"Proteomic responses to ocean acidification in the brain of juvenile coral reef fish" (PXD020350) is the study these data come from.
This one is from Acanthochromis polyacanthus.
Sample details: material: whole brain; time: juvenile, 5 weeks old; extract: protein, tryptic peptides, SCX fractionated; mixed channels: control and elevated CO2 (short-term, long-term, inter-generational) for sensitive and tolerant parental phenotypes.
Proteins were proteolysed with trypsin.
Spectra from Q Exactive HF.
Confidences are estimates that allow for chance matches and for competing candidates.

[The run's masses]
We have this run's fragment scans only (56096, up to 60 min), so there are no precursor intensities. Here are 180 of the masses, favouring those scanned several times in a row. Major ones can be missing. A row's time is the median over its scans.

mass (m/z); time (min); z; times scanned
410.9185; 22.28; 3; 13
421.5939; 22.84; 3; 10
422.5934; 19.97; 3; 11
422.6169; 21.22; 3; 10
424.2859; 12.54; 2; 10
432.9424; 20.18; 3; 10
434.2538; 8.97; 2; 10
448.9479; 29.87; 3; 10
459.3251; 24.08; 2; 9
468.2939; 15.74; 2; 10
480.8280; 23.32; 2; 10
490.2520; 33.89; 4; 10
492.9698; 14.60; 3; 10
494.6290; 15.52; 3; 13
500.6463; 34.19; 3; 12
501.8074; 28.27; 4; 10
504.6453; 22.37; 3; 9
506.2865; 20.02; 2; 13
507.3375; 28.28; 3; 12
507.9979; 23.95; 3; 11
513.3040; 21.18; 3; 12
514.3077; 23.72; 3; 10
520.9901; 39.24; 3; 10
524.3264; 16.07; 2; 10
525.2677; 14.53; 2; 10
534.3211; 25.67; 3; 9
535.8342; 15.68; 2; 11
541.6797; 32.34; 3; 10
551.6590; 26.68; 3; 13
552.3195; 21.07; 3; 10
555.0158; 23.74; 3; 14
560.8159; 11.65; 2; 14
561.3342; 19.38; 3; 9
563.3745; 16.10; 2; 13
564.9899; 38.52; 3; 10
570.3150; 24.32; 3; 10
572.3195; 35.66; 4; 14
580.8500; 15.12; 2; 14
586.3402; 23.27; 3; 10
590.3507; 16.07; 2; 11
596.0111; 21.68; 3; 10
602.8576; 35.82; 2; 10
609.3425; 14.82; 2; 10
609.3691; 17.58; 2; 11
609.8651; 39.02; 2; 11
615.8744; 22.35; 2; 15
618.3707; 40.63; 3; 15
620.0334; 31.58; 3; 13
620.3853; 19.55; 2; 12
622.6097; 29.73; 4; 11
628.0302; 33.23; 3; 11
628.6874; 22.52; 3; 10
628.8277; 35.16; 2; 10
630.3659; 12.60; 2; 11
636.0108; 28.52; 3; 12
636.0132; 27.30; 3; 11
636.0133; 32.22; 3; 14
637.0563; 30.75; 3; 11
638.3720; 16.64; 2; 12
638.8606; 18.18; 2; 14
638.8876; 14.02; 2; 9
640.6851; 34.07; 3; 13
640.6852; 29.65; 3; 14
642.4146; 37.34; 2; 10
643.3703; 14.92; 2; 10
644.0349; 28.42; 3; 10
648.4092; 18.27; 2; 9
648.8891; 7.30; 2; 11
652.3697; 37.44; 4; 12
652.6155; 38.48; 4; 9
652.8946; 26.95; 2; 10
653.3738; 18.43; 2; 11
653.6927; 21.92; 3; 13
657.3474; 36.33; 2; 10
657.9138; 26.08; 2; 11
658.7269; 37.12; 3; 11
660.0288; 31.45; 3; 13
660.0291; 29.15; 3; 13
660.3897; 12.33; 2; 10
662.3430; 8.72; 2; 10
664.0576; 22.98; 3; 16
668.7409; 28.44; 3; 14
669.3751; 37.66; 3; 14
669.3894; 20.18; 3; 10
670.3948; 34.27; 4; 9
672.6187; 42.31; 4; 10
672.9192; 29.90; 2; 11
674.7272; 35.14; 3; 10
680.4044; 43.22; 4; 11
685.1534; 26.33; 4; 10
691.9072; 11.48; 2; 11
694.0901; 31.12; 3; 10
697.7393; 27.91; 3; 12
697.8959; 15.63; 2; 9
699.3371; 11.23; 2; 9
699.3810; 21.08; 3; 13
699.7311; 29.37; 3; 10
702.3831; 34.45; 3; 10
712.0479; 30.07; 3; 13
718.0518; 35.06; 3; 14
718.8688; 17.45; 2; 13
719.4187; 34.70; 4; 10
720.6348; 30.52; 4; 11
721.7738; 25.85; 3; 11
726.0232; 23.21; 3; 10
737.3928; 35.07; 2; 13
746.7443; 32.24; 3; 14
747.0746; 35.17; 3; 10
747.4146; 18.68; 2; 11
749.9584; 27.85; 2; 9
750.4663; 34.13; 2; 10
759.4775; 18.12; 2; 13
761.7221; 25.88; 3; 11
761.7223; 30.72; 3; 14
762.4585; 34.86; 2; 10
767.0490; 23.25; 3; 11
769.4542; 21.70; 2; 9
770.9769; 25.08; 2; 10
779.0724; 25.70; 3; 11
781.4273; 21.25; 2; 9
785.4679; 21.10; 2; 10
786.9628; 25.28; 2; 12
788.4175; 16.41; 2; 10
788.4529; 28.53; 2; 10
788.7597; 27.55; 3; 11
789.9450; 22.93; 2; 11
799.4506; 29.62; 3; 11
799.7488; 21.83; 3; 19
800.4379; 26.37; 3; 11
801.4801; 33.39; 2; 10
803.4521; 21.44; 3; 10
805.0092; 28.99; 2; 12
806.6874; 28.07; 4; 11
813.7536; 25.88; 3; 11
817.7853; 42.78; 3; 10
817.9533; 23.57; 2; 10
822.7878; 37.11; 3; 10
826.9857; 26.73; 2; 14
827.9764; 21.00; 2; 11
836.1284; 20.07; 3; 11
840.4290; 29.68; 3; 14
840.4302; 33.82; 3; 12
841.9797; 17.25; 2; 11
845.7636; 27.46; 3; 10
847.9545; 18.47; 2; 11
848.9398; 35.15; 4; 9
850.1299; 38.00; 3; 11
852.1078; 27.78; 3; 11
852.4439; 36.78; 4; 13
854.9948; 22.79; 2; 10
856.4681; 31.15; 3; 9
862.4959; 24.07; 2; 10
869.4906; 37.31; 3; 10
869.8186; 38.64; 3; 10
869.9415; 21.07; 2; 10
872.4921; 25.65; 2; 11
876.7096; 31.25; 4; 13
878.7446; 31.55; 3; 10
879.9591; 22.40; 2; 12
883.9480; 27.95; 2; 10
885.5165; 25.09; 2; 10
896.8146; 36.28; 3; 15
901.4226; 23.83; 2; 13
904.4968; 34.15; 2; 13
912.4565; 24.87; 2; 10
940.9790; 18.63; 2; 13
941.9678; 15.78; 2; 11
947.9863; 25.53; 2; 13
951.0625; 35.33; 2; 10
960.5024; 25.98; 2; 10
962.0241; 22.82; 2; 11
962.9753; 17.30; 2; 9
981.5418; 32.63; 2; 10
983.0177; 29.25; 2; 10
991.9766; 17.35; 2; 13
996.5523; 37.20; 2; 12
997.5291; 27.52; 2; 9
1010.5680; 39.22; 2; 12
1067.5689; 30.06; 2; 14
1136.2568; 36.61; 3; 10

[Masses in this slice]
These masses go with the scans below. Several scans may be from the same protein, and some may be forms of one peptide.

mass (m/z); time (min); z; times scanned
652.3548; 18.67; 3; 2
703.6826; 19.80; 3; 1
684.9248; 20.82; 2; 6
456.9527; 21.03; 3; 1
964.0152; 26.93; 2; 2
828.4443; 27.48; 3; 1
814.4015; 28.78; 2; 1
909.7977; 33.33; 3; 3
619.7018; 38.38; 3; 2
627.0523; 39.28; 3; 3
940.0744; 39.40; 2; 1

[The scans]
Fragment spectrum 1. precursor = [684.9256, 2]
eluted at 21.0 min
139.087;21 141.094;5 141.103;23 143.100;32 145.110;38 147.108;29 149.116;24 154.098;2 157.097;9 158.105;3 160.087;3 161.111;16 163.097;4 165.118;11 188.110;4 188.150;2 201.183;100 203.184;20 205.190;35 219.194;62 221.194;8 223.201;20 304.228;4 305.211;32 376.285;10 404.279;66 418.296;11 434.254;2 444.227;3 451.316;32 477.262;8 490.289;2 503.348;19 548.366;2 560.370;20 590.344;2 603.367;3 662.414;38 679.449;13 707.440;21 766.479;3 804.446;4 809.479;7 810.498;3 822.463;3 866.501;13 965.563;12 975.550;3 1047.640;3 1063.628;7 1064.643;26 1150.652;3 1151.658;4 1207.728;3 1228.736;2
Explained peaks: {"tag ion": 305.211, "a1": 376.285, "b1": 404.279, "y1": 451.316, "b2": 503.348, "b3": 560.370, "y3": 662.414, "b4": 707.440, "y4": 809.479, "y5": 866.501, "y6": 965.563}
Ranking:
1) [iTRAQ8plex]-VVGFPNK[iTRAQ8plex] (99%)
From: Hyaluronan and proteoglycan link protein 1a (A0A3Q1EZR9)

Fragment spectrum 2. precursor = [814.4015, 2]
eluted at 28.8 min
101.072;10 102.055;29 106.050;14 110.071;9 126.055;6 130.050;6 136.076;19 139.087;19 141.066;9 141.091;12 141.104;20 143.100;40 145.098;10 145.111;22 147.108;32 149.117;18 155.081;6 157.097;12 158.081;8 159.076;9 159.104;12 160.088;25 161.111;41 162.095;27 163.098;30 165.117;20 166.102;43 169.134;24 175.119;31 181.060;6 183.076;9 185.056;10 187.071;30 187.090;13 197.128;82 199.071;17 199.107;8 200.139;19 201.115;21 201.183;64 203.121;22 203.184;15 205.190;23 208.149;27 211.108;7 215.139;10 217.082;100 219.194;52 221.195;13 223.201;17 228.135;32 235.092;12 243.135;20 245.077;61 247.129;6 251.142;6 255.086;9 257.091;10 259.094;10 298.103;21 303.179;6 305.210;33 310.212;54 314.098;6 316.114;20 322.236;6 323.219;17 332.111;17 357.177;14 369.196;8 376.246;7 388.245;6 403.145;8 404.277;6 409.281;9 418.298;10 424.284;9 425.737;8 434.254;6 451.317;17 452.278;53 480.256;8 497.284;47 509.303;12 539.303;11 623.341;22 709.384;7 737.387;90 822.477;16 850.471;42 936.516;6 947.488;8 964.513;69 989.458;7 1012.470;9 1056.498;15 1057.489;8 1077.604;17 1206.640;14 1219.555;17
Explained peaks: {"Imm-E": 102.055, "y1": 106.050, "y2-H2O": 217.082, "y2": 235.092, "EAD-H2O internal": 298.103, "tag ion": 305.210, "EAD internal": 316.114, "y3-H2O": 332.111, "NLE internal": 357.177, "y4-H2O": 403.145, "a1": 424.284, "b1": 452.278, "b2": 509.303, "b3": 623.341, "b4": 737.387, "a5": 822.477, "b5": 850.471, "a6": 936.516, "b6-NH3": 947.488, "b6": 964.513, "b7": 1077.604, "b8": 1206.640}
Ranking:
1) [iTRAQ8plex]-FGNNINLEADES via the M+1 peak (99%)
From: Prefoldin subunit 4 (A0A3Q1EB55)

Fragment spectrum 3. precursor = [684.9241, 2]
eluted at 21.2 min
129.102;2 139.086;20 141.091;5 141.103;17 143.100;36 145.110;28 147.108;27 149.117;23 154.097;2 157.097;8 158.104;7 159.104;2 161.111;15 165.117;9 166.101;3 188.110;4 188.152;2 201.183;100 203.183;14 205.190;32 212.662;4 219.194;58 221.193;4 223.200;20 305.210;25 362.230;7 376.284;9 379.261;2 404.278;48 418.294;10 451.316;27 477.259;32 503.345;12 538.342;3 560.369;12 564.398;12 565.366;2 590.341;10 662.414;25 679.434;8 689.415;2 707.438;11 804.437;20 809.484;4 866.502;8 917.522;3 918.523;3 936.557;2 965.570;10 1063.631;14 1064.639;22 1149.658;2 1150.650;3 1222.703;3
The same precursor as scan 1 and at about the same time. Recurring here: scan 1's b2, b3, b4, y1, y3, y4, y5 and y6.
Explained peaks: {"tag ion": 305.210, "a1": 376.284, "b1": 404.278, "y1": 451.316, "b2": 503.345, "b3": 560.369, "y2": 565.366, "y3": 662.414, "b4-H2O": 689.415, "b4": 707.438, "y4": 809.484, "y5": 866.502, "b6": 918.523, "y6": 965.570}
Ranking:
1) [iTRAQ8plex]-VVGFPNK[iTRAQ8plex] (99%)
From: Hyaluronan and proteoglycan link protein 1a (A0A3Q1EZR9)

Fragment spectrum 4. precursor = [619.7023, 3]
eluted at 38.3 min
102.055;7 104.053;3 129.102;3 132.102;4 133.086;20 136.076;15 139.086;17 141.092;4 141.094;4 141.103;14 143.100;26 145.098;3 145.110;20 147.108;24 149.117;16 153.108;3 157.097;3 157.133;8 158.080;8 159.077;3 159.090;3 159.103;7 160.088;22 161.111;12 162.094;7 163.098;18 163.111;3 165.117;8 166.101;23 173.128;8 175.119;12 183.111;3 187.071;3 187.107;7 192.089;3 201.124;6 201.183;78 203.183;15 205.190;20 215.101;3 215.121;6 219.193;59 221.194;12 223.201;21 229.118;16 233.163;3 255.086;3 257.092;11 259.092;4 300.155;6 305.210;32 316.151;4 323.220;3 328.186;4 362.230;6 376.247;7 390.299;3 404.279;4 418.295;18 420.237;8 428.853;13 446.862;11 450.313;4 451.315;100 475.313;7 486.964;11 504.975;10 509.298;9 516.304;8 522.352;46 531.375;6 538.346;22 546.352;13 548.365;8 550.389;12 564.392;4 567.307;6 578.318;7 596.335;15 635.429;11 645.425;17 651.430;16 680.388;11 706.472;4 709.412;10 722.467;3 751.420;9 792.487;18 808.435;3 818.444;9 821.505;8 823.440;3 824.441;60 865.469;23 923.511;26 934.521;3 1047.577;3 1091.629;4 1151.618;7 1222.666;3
Explained peaks: {"LDA internal": 300.155, "tag ion": 305.210, "IDV internal": 328.186, "b1": 362.230, "y1": 451.315, "b2": 509.298, "y2": 522.352, "b3-H2O": 578.318, "b3": 596.335, "y3": 635.429, "y4": 706.472, "b4": 709.412, "y5": 821.505, "b5": 824.441, "b6": 923.511, "b8": 1151.618, "b9": 1222.666}
Ranking:
1) [iTRAQ8plex]-GFSIDVLDALAK[iTRAQ8plex] (99%)
From: Glutamate receptor (A0A3Q1FMV0)
Another precursor seems to contribute: [iTRAQ8plex]-DFLAGGISAAISK[iTRAQ8plex]/3 at m/z 620.04, with y2 538.346, b2 567.307, y3 651.430, b3 680.388, y4 722.467, b4 751.420, b6 865.469

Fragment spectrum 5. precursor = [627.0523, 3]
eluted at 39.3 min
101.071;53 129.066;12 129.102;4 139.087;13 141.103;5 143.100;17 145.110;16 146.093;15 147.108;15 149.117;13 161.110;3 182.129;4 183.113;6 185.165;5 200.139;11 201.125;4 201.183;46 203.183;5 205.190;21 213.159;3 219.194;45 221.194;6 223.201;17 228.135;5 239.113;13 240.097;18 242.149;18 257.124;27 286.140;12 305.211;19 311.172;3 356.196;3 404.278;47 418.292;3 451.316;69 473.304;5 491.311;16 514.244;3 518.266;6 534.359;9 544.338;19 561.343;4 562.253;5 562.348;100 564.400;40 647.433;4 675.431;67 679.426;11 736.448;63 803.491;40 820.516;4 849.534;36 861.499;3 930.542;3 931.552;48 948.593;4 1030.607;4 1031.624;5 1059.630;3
Explained peaks: {"Imm-Q": 101.071, "VL-CO internal": 185.165, "QV-CO internal": 200.139, "VL internal": 213.159, "QV internal": 228.135, "IQ internal": 242.149, "QQ internal": 257.124, "LGD internal": 286.140, "tag ion": 305.211, "b1": 404.278, "y1": 451.316, "b2-H2O": 473.304, "b2": 491.311, "b3-H2O": 544.338, "b3": 562.348, "y2": 564.400, "a4": 647.433, "b4": 675.431, "y3": 679.426, "y4": 736.448, "b5": 803.491, "y5": 849.534, "b6": 931.552, "y6": 948.593, "b7": 1030.607, "y7-NH3": 1059.630}
Ranking:
1) [iTRAQ8plex]-VSAIQQVLGDLK[iTRAQ8plex] (99%)
From: Prefoldin subunit 4 (A0A3Q1EB55)

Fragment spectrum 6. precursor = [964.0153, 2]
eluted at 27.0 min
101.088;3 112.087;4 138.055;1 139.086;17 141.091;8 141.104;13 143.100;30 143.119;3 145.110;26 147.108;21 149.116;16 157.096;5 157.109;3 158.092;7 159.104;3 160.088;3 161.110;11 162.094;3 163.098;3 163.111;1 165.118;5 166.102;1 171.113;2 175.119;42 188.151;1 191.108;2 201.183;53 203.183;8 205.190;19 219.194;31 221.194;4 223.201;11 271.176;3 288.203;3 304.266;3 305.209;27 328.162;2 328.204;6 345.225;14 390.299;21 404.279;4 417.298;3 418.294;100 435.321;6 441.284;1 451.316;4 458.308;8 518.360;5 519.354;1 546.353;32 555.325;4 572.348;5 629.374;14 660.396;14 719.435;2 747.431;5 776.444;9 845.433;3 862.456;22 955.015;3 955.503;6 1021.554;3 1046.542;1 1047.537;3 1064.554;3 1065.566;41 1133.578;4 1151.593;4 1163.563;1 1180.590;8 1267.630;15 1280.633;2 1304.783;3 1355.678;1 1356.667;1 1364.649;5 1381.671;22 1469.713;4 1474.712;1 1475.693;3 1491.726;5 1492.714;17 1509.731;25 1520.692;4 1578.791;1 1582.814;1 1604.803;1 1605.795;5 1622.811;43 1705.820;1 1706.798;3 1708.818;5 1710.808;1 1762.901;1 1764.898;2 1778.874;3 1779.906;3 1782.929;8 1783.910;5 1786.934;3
Explained peaks: {"Imm-R-NH3": 112.087, "IG-CO internal": 143.119, "y1-H2O": 157.109, "y1-NH3": 158.092, "IG internal": 171.113, "y1": 175.119, "y2-NH3": 271.176, "y2": 288.203, "y3": 345.225, "a1": 390.299, "b1": 418.294, "y4-NH3": 441.284, "y4": 458.308, "a2": 518.360, "b2": 546.353, "y5-NH3": 555.325, "y5": 572.348, "y6": 629.374, "b3": 660.396, "a4": 719.435, "b4": 747.431, "y7": 776.444, "b5-NH3": 845.433, "b5": 862.456, "p-H2O^2": 955.015, "p-NH3^2": 955.503, "b7-H2O": 1046.542, "b7-NH3": 1047.537, "b7": 1064.554, "y10": 1065.566, "b8-H2O": 1133.578, "b8": 1151.593, "y11-NH3": 1163.563, "y11": 1180.590, "y12": 1267.630, "b9-H2O": 1280.633, "b10": 1355.678, "y13-NH3": 1364.649, "y13": 1381.671, "b11": 1469.713, "y14-H2O": 1491.726, "y14-NH3": 1492.714, "y14": 1509.731, "b12": 1582.814, "b13-NH3": 1622.811}
Ranking:
1) [iTRAQ8plex]-LQNSDTTSFGNIGIR (99%)
From: Hyaluronan and proteoglycan link protein 1a (A0A3Q1EZR9)

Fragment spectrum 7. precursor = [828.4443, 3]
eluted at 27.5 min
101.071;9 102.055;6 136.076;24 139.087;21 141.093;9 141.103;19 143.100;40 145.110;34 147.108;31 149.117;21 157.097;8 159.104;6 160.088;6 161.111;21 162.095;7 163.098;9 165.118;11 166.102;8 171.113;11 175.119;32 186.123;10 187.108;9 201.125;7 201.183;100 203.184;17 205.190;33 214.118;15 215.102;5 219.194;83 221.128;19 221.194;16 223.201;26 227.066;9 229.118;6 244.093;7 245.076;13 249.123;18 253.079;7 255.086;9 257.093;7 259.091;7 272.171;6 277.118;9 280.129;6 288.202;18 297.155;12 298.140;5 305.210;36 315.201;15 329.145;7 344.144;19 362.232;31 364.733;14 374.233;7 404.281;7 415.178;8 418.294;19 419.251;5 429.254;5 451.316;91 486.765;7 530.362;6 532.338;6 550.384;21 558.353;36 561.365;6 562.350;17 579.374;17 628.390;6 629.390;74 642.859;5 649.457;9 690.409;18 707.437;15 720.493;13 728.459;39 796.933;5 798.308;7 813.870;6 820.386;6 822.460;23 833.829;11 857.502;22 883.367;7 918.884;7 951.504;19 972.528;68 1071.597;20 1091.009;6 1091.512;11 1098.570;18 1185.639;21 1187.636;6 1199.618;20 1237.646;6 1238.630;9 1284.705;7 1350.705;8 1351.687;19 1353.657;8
Explained peaks: {"Imm-Q": 101.071, "Imm-E": 102.055, "tag ion": 305.210, "DVN internal": 329.145, "VED internal": 344.144, "b1": 362.232, "AVED internal": 415.178, "y1": 451.316, "a3": 530.362, "b3": 558.353, "y2-H2O": 561.365, "y2-NH3": 562.350, "y2": 579.374, "b4": 629.390, "y3-NH3": 690.409, "y3": 707.437, "b5": 728.459, "y4": 822.460, "b6": 857.502, "y5": 951.504, "b7": 972.528, "b8": 1071.597, "y6": 1098.570, "b9": 1185.639, "y7": 1199.618, "b10": 1284.705}
Ranking:
1) [iTRAQ8plex]-GPVAVEDVNVTFEDQQK[iTRAQ8plex] (99%)
From: Prefoldin subunit 4 (A0A3Q1EB55)

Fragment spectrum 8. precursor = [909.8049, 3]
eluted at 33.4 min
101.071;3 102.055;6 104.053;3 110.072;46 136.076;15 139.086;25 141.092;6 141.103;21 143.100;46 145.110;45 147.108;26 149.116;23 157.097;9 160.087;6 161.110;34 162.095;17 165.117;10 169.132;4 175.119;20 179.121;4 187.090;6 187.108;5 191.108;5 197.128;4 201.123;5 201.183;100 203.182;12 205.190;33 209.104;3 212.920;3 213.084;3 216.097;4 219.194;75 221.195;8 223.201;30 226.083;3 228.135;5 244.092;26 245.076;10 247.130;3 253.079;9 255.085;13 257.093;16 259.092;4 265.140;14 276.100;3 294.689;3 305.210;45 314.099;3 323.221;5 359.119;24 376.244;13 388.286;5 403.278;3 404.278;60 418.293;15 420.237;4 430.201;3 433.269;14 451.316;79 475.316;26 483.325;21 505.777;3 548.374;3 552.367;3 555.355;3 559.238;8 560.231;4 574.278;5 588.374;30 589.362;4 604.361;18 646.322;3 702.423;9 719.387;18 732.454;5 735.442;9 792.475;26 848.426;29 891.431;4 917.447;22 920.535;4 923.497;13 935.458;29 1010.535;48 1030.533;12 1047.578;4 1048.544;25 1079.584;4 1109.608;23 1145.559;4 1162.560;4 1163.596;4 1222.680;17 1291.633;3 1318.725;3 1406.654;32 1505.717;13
Explained peaks: {"Imm-E": 102.055, "Imm-M": 104.053, "Imm-H": 110.072, "SMG internal": 276.100, "y2^2": 294.689, "tag ion": 305.210, "NED internal": 359.119, "b1": 404.278, "y1": 451.316, "b2": 475.316, "y6^2": 505.777, "y2": 588.374, "b3": 604.361, "b4": 719.387, "y3": 735.442, "y4": 792.475, "b5": 848.426, "b6-H2O": 917.447, "y5": 923.497, "b6": 935.458, "y6": 1010.535, "b7-H2O": 1030.533, "b7": 1048.544, "y7": 1109.608, "b8-NH3": 1145.559, "y18^2": 1162.560, "y8": 1222.680, "b9": 1291.633, "b10": 1406.654, "b11": 1505.717}
Ranking:
1) [iTRAQ8plex]-VAEDESLNEDVLVSMGFHK[iTRAQ8plex] (99%)
From: Hyaluronan and proteoglycan link protein 1a (A0A3Q1EZR9)

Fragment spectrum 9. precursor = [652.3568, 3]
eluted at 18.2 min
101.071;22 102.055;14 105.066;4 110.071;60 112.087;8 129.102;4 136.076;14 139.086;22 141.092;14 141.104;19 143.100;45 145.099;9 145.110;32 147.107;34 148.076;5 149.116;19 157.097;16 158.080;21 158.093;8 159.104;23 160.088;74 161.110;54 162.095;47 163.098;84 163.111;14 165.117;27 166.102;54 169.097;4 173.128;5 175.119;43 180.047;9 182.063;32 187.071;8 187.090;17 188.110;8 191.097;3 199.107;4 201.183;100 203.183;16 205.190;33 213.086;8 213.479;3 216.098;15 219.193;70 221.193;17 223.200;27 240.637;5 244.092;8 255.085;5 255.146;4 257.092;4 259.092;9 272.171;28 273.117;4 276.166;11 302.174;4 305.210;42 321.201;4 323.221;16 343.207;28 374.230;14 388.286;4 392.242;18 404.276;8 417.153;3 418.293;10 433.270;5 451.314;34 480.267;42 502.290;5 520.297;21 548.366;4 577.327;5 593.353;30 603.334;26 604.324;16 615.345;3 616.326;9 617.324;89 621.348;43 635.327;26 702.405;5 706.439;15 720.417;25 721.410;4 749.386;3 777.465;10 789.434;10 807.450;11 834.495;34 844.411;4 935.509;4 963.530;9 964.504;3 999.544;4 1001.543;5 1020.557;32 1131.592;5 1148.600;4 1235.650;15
Explained peaks: {"Imm-Q": 101.071, "Imm-E": 102.055, "Imm-H": 110.071, "Imm-R-NH3": 112.087, "y1-NH3": 158.093, "y1": 175.119, "y4^2": 240.637, "GEG internal": 244.092, "y2-NH3": 255.146, "y2": 272.171, "SQG internal": 273.117, "tag ion": 305.210, "y3": 343.207, "b1": 392.242, "y4": 480.267, "b2-H2O": 502.290, "b2": 520.297, "y5": 593.353, "b3-H2O": 603.334, "b3-NH3": 604.324, "b3": 621.348, "b4-H2O": 702.405, "y6": 706.439, "b4": 720.417, "y7": 777.465, "b5-H2O": 789.434, "b5": 807.450, "y8": 834.495, "b6": 935.509, "y9": 963.530, "y10": 1020.557, "y11-NH3": 1131.592, "y11": 1148.600, "y12": 1235.650}
Ranking:
1) [iTRAQ8plex]-SQTVSQGEGALIHAPR (99%)
From: Sidekick cell adhesion molecule 2a (A0A3Q1EXA3)

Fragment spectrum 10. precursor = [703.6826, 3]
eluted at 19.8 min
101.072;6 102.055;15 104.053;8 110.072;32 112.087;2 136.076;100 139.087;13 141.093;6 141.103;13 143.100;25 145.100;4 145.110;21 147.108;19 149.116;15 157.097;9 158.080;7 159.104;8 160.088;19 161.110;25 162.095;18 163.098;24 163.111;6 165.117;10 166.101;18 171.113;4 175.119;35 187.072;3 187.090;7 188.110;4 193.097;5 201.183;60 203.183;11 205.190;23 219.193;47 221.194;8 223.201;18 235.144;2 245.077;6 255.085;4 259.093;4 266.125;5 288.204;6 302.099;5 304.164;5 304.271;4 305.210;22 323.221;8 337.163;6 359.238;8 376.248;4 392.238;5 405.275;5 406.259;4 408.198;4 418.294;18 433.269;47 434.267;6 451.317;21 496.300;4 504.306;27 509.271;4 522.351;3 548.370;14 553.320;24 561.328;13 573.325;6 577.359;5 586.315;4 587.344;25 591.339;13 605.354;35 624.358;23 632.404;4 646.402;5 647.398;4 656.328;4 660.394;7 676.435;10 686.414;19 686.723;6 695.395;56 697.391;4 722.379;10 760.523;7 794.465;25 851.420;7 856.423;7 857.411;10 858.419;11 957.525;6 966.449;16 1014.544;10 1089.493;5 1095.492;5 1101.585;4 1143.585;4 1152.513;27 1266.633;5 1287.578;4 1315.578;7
Explained peaks: {"Imm-Q": 101.072, "Imm-E": 102.055, "Imm-M": 104.053, "Imm-H": 110.072, "Imm-R-NH3": 112.087, "Imm-Y": 136.076, "y1": 175.119, "AGH internal": 266.125, "y2": 288.204, "DEG internal": 302.099, "tag ion": 305.210, "AAGH internal": 337.163, "y3": 359.238, "a1": 405.275, "b1": 433.269, "y4": 496.300, "b2": 504.306, "y5": 553.320, "b3-H2O": 573.325, "b3": 591.339, "y6": 624.358, "y7": 695.395, "b4": 722.379, "y8": 794.465, "b5": 851.420, "y9": 957.525, "b6": 966.449, "y10": 1014.544, "b7": 1095.492, "y11": 1143.585, "b8": 1152.513, "a9": 1287.578, "b9": 1315.578}
Ranking:
1) [iTRAQ8plex]-QASMEDEGYVAAGHALR (99%)
From: Extracellular leucine rich repeat and fibronectin type III domain containing 1 (A0A3Q1GX93)

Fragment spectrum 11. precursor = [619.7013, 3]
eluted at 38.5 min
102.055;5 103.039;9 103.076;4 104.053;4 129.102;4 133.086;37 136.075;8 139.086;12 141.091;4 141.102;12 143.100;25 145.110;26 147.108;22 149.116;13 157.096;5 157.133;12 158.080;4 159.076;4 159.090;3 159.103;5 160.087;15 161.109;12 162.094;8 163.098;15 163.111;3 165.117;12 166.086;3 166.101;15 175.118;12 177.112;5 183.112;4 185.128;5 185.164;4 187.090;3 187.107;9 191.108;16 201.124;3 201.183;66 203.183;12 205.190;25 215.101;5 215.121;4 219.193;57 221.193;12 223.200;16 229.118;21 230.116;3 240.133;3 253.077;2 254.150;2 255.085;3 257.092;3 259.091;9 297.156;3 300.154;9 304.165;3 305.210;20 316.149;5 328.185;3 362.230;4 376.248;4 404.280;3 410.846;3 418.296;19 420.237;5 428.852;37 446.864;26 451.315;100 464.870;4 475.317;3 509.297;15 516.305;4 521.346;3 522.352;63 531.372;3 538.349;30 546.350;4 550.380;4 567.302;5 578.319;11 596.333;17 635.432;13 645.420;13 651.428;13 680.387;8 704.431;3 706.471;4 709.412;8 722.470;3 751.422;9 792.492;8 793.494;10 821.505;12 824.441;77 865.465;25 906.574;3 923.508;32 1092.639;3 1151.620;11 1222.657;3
The same precursor as scan 4 and at about the same time. The peaks in common include scan 4's b6, b8, b9, y1, y2, y3, y4 and y5.
Explained peaks: {"LDA internal": 300.154, "tag ion": 305.210, "SID internal": 316.149, "IDV internal": 328.185, "b1": 362.230, "y1": 451.315, "b2": 509.297, "y2": 522.352, "b3-H2O": 578.319, "b3": 596.333, "y3": 635.432, "y4": 706.471, "b4": 709.412, "y5": 821.505, "b5": 824.441, "b6": 923.508, "b8": 1151.620, "b9": 1222.657}
Ranking:
1) [iTRAQ8plex]-GFSIDVLDALAK[iTRAQ8plex] (99%)
From: Glutamate receptor (A0A3Q1FMV0)
Another precursor seems to contribute: [iTRAQ8plex]-DFLAGGISAAISK[iTRAQ8plex]/3 at m/z 620.04, with y2 538.349, b2 567.302, y3 651.428, b3 680.387, y4 722.470, b4 751.422, b6 865.465

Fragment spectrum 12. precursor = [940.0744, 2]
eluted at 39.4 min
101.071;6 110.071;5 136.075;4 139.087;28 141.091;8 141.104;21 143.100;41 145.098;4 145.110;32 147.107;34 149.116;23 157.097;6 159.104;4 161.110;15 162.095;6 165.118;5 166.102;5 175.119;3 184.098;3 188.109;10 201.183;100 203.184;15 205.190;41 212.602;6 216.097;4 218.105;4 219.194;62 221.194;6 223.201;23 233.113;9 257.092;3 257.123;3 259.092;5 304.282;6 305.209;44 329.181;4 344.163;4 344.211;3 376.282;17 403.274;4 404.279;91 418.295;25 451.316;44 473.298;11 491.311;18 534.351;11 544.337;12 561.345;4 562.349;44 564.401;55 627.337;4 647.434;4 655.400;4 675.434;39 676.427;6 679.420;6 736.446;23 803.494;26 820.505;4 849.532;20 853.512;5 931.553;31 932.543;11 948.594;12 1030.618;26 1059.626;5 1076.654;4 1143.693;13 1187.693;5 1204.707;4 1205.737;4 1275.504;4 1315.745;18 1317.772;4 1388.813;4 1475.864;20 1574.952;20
Same neutral mass as scan 5, in a different charge state and at about the same time. Shared peaks include that scan's b6, b7, y1, y2, y3, y4, y5 and y6.
Explained peaks: {"Imm-Q": 101.071, "QQ internal": 257.123, "tag ion": 305.209, "a1": 376.282, "b1": 404.279, "y1": 451.316, "b2-H2O": 473.298, "b2": 491.311, "a3": 534.351, "b3-H2O": 544.337, "b3": 562.349, "y2": 564.401, "a4": 647.434, "b4": 675.434, "y3": 679.420, "y4": 736.446, "b5": 803.494, "y5": 849.532, "b6": 931.553, "y6": 948.594, "b7": 1030.618, "y7-NH3": 1059.626, "y7": 1076.654, "b8": 1143.693, "y8-NH3": 1187.693, "y8": 1204.707, "b10": 1315.745, "y9": 1317.772, "y10": 1388.813, "y11": 1475.864}
Ranking:
1) [iTRAQ8plex]-VSAIQQVLGDLK[iTRAQ8plex] (99%)
From: Prefoldin subunit 4 (A0A3Q1EB55)

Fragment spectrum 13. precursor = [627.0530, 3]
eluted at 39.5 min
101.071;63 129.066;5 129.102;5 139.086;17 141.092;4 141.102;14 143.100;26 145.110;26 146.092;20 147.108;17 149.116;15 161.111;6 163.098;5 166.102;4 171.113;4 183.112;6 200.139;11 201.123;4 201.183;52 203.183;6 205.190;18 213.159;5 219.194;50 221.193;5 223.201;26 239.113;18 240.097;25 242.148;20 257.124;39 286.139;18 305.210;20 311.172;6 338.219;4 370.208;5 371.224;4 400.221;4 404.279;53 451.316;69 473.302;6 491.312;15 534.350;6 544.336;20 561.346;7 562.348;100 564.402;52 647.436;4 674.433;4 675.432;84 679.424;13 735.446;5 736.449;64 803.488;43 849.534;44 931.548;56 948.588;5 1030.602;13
The same precursor as scan 5 and at about the same time. The peaks in common include scan 5's b6, b7, y1, y2, y3, y4, y5 and y6.
Explained peaks: {"Imm-Q": 101.071, "LG internal": 171.113, "VL internal": 213.159, "IQ internal": 242.148, "QQ internal": 257.124, "LGD internal": 286.139, "tag ion": 305.210, "IQQ internal": 370.208, "SAIQ internal": 400.221, "b1": 404.279, "y1": 451.316, "b2-H2O": 473.302, "b2": 491.312, "a3": 534.350, "b3-H2O": 544.336, "b3": 562.348, "y2": 564.402, "a4": 647.436, "b4": 675.432, "y3": 679.424, "y4": 736.449, "b5": 803.488, "y5": 849.534, "b6": 931.548, "y6": 948.588, "b7": 1030.602}
Ranking:
1) [iTRAQ8plex]-VSAIQQVLGDLK[iTRAQ8plex] (99%)
From: Prefoldin subunit 4 (A0A3Q1EB55)

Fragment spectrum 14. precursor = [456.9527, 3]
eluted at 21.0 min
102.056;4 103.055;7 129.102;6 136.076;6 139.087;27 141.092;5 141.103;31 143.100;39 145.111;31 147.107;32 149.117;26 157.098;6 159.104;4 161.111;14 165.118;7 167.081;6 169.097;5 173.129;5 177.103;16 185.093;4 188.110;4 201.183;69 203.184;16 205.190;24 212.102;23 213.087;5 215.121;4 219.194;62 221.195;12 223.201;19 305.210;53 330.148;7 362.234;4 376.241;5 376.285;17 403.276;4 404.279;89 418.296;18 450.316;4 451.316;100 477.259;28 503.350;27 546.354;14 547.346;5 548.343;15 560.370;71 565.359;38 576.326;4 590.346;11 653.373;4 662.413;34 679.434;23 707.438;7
Same neutral mass as scan 1, in a different charge state and at about the same time. The peaks in common include that scan's b1, b2, b3, b4, y1 and y3.
Explained peaks: {"tag ion": 305.210, "a1": 376.285, "b1": 404.279, "y1": 451.316, "b2": 503.350, "y2-H2O": 547.346, "b3": 560.370, "y2": 565.359, "y3": 662.413, "b4": 707.438}
Ranking:
1) [iTRAQ8plex]-VVGFPNK[iTRAQ8plex] (99%)
From: Hyaluronan and proteoglycan link protein 1a (A0A3Q1EZR9)

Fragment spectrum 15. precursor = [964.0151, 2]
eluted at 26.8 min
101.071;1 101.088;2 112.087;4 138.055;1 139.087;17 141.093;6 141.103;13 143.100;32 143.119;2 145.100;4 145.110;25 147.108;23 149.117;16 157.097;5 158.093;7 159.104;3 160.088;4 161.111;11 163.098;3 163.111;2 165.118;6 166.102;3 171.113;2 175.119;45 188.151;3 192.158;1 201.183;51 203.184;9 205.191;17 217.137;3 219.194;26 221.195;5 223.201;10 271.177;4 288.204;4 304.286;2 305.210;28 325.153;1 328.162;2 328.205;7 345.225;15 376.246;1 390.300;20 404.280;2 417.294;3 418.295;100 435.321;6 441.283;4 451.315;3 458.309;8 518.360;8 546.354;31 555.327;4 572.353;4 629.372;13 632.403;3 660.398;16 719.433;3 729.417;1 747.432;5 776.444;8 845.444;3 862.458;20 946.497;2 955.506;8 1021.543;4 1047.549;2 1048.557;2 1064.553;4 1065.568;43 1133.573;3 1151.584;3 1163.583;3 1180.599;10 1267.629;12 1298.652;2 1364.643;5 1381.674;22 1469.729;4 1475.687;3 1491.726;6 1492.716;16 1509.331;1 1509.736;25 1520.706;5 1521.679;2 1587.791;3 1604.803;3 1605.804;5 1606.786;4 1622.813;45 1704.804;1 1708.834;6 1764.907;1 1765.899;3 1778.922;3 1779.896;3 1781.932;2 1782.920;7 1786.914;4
Same precursor as scan 6 and at about the same time. The peaks in common include that scan's y5, y6, y7, y10, y11, y12, y13 and y14.
Explained peaks: {"Imm-Q": 101.071, "Imm-R-NH3": 112.087, "IG-CO internal": 143.119, "y1-NH3": 158.093, "IG internal": 171.113, "y1": 175.119, "y2-NH3": 271.177, "y2": 288.204, "tag ion": 305.210, "y3": 345.225, "a1": 390.300, "b1": 418.295, "y4-NH3": 441.283, "y4": 458.309, "a2": 518.360, "b2": 546.354, "y5-NH3": 555.327, "y5": 572.353, "y6": 629.372, "a3": 632.403, "b3": 660.398, "a4": 719.433, "b4-H2O": 729.417, "b4": 747.432, "y7": 776.444, "b5": 862.458, "p-NH3^2": 955.506, "y10-H2O": 1047.549, "y10-H2O 13C": 1048.557, "b7": 1064.553, "y10": 1065.568, "b8-H2O": 1133.573, "b8": 1151.584, "y11-NH3": 1163.583, "y11": 1180.599, "y12": 1267.629, "b9": 1298.652, "y13-NH3": 1364.643, "y13": 1381.674, "b11": 1469.729, "y14-H2O": 1491.726, "y14-NH3": 1492.716, "y14": 1509.736, "b13-NH3": 1622.813}
Ranking:
1) [iTRAQ8plex]-LQNSDTTSFGNIGIR (99%)
From: Hyaluronan and proteoglycan link protein 1a (A0A3Q1EZR9)

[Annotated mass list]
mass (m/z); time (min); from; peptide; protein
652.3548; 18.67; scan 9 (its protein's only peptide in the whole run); [iTRAQ8plex]-SQTVSQGEGALIHAPR; Sidekick cell adhesion molecule 2a (A0A3Q1EXA3) (rests on one peptide)
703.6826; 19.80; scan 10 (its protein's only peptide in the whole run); [iTRAQ8plex]-QASMEDEGYVAAGHALR; Extracellular leucine rich repeat and fibronectin type III domain containing 1 (A0A3Q1GX93) (rests on one peptide)
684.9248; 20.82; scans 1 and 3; [iTRAQ8plex]-VVGFPNK[iTRAQ8plex]; Hyaluronan and proteoglycan link protein 1a (A0A3Q1EZR9)
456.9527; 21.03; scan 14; [iTRAQ8plex]-VVGFPNK[iTRAQ8plex]; Hyaluronan and proteoglycan link protein 1a (A0A3Q1EZR9)
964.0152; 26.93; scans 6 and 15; [iTRAQ8plex]-LQNSDTTSFGNIGIR; Hyaluronan and proteoglycan link protein 1a (A0A3Q1EZR9)
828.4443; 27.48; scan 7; [iTRAQ8plex]-GPVAVEDVNVTFEDQQK[iTRAQ8plex]; Prefoldin subunit 4 (A0A3Q1EB55)
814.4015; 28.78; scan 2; [iTRAQ8plex]-FGNNINLEADES via the M+1 peak; Prefoldin subunit 4 (A0A3Q1EB55)
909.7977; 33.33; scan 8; [iTRAQ8plex]-VAEDESLNEDVLVSMGFHK[iTRAQ8plex]; Hyaluronan and proteoglycan link protein 1a (A0A3Q1EZR9)
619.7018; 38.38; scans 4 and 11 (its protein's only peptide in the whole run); [iTRAQ8plex]-GFSIDVLDALAK[iTRAQ8plex]; Glutamate receptor (A0A3Q1FMV0) (rests on one peptide)
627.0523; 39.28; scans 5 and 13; [iTRAQ8plex]-VSAIQQVLGDLK[iTRAQ8plex]; Prefoldin subunit 4 (A0A3Q1EB55)
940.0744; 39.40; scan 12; [iTRAQ8plex]-VSAIQQVLGDLK[iTRAQ8plex]; Prefoldin subunit 4 (A0A3Q1EB55)

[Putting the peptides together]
- Scans 1, 3, 6, 8, 14 and 15: 3 peptides of Hyaluronan and proteoglycan link protein 1a (A0A3Q1EZR9). These scans cover residues 47-61, 67-85 and 321-327 of its 341 residues.
- Scans 2, 5, 7, 12 and 13: 3 peptides of Prefoldin subunit 4 (A0A3Q1EB55). These scans cover residues 7-23, 106-117 and 124-135 of its 135 residues.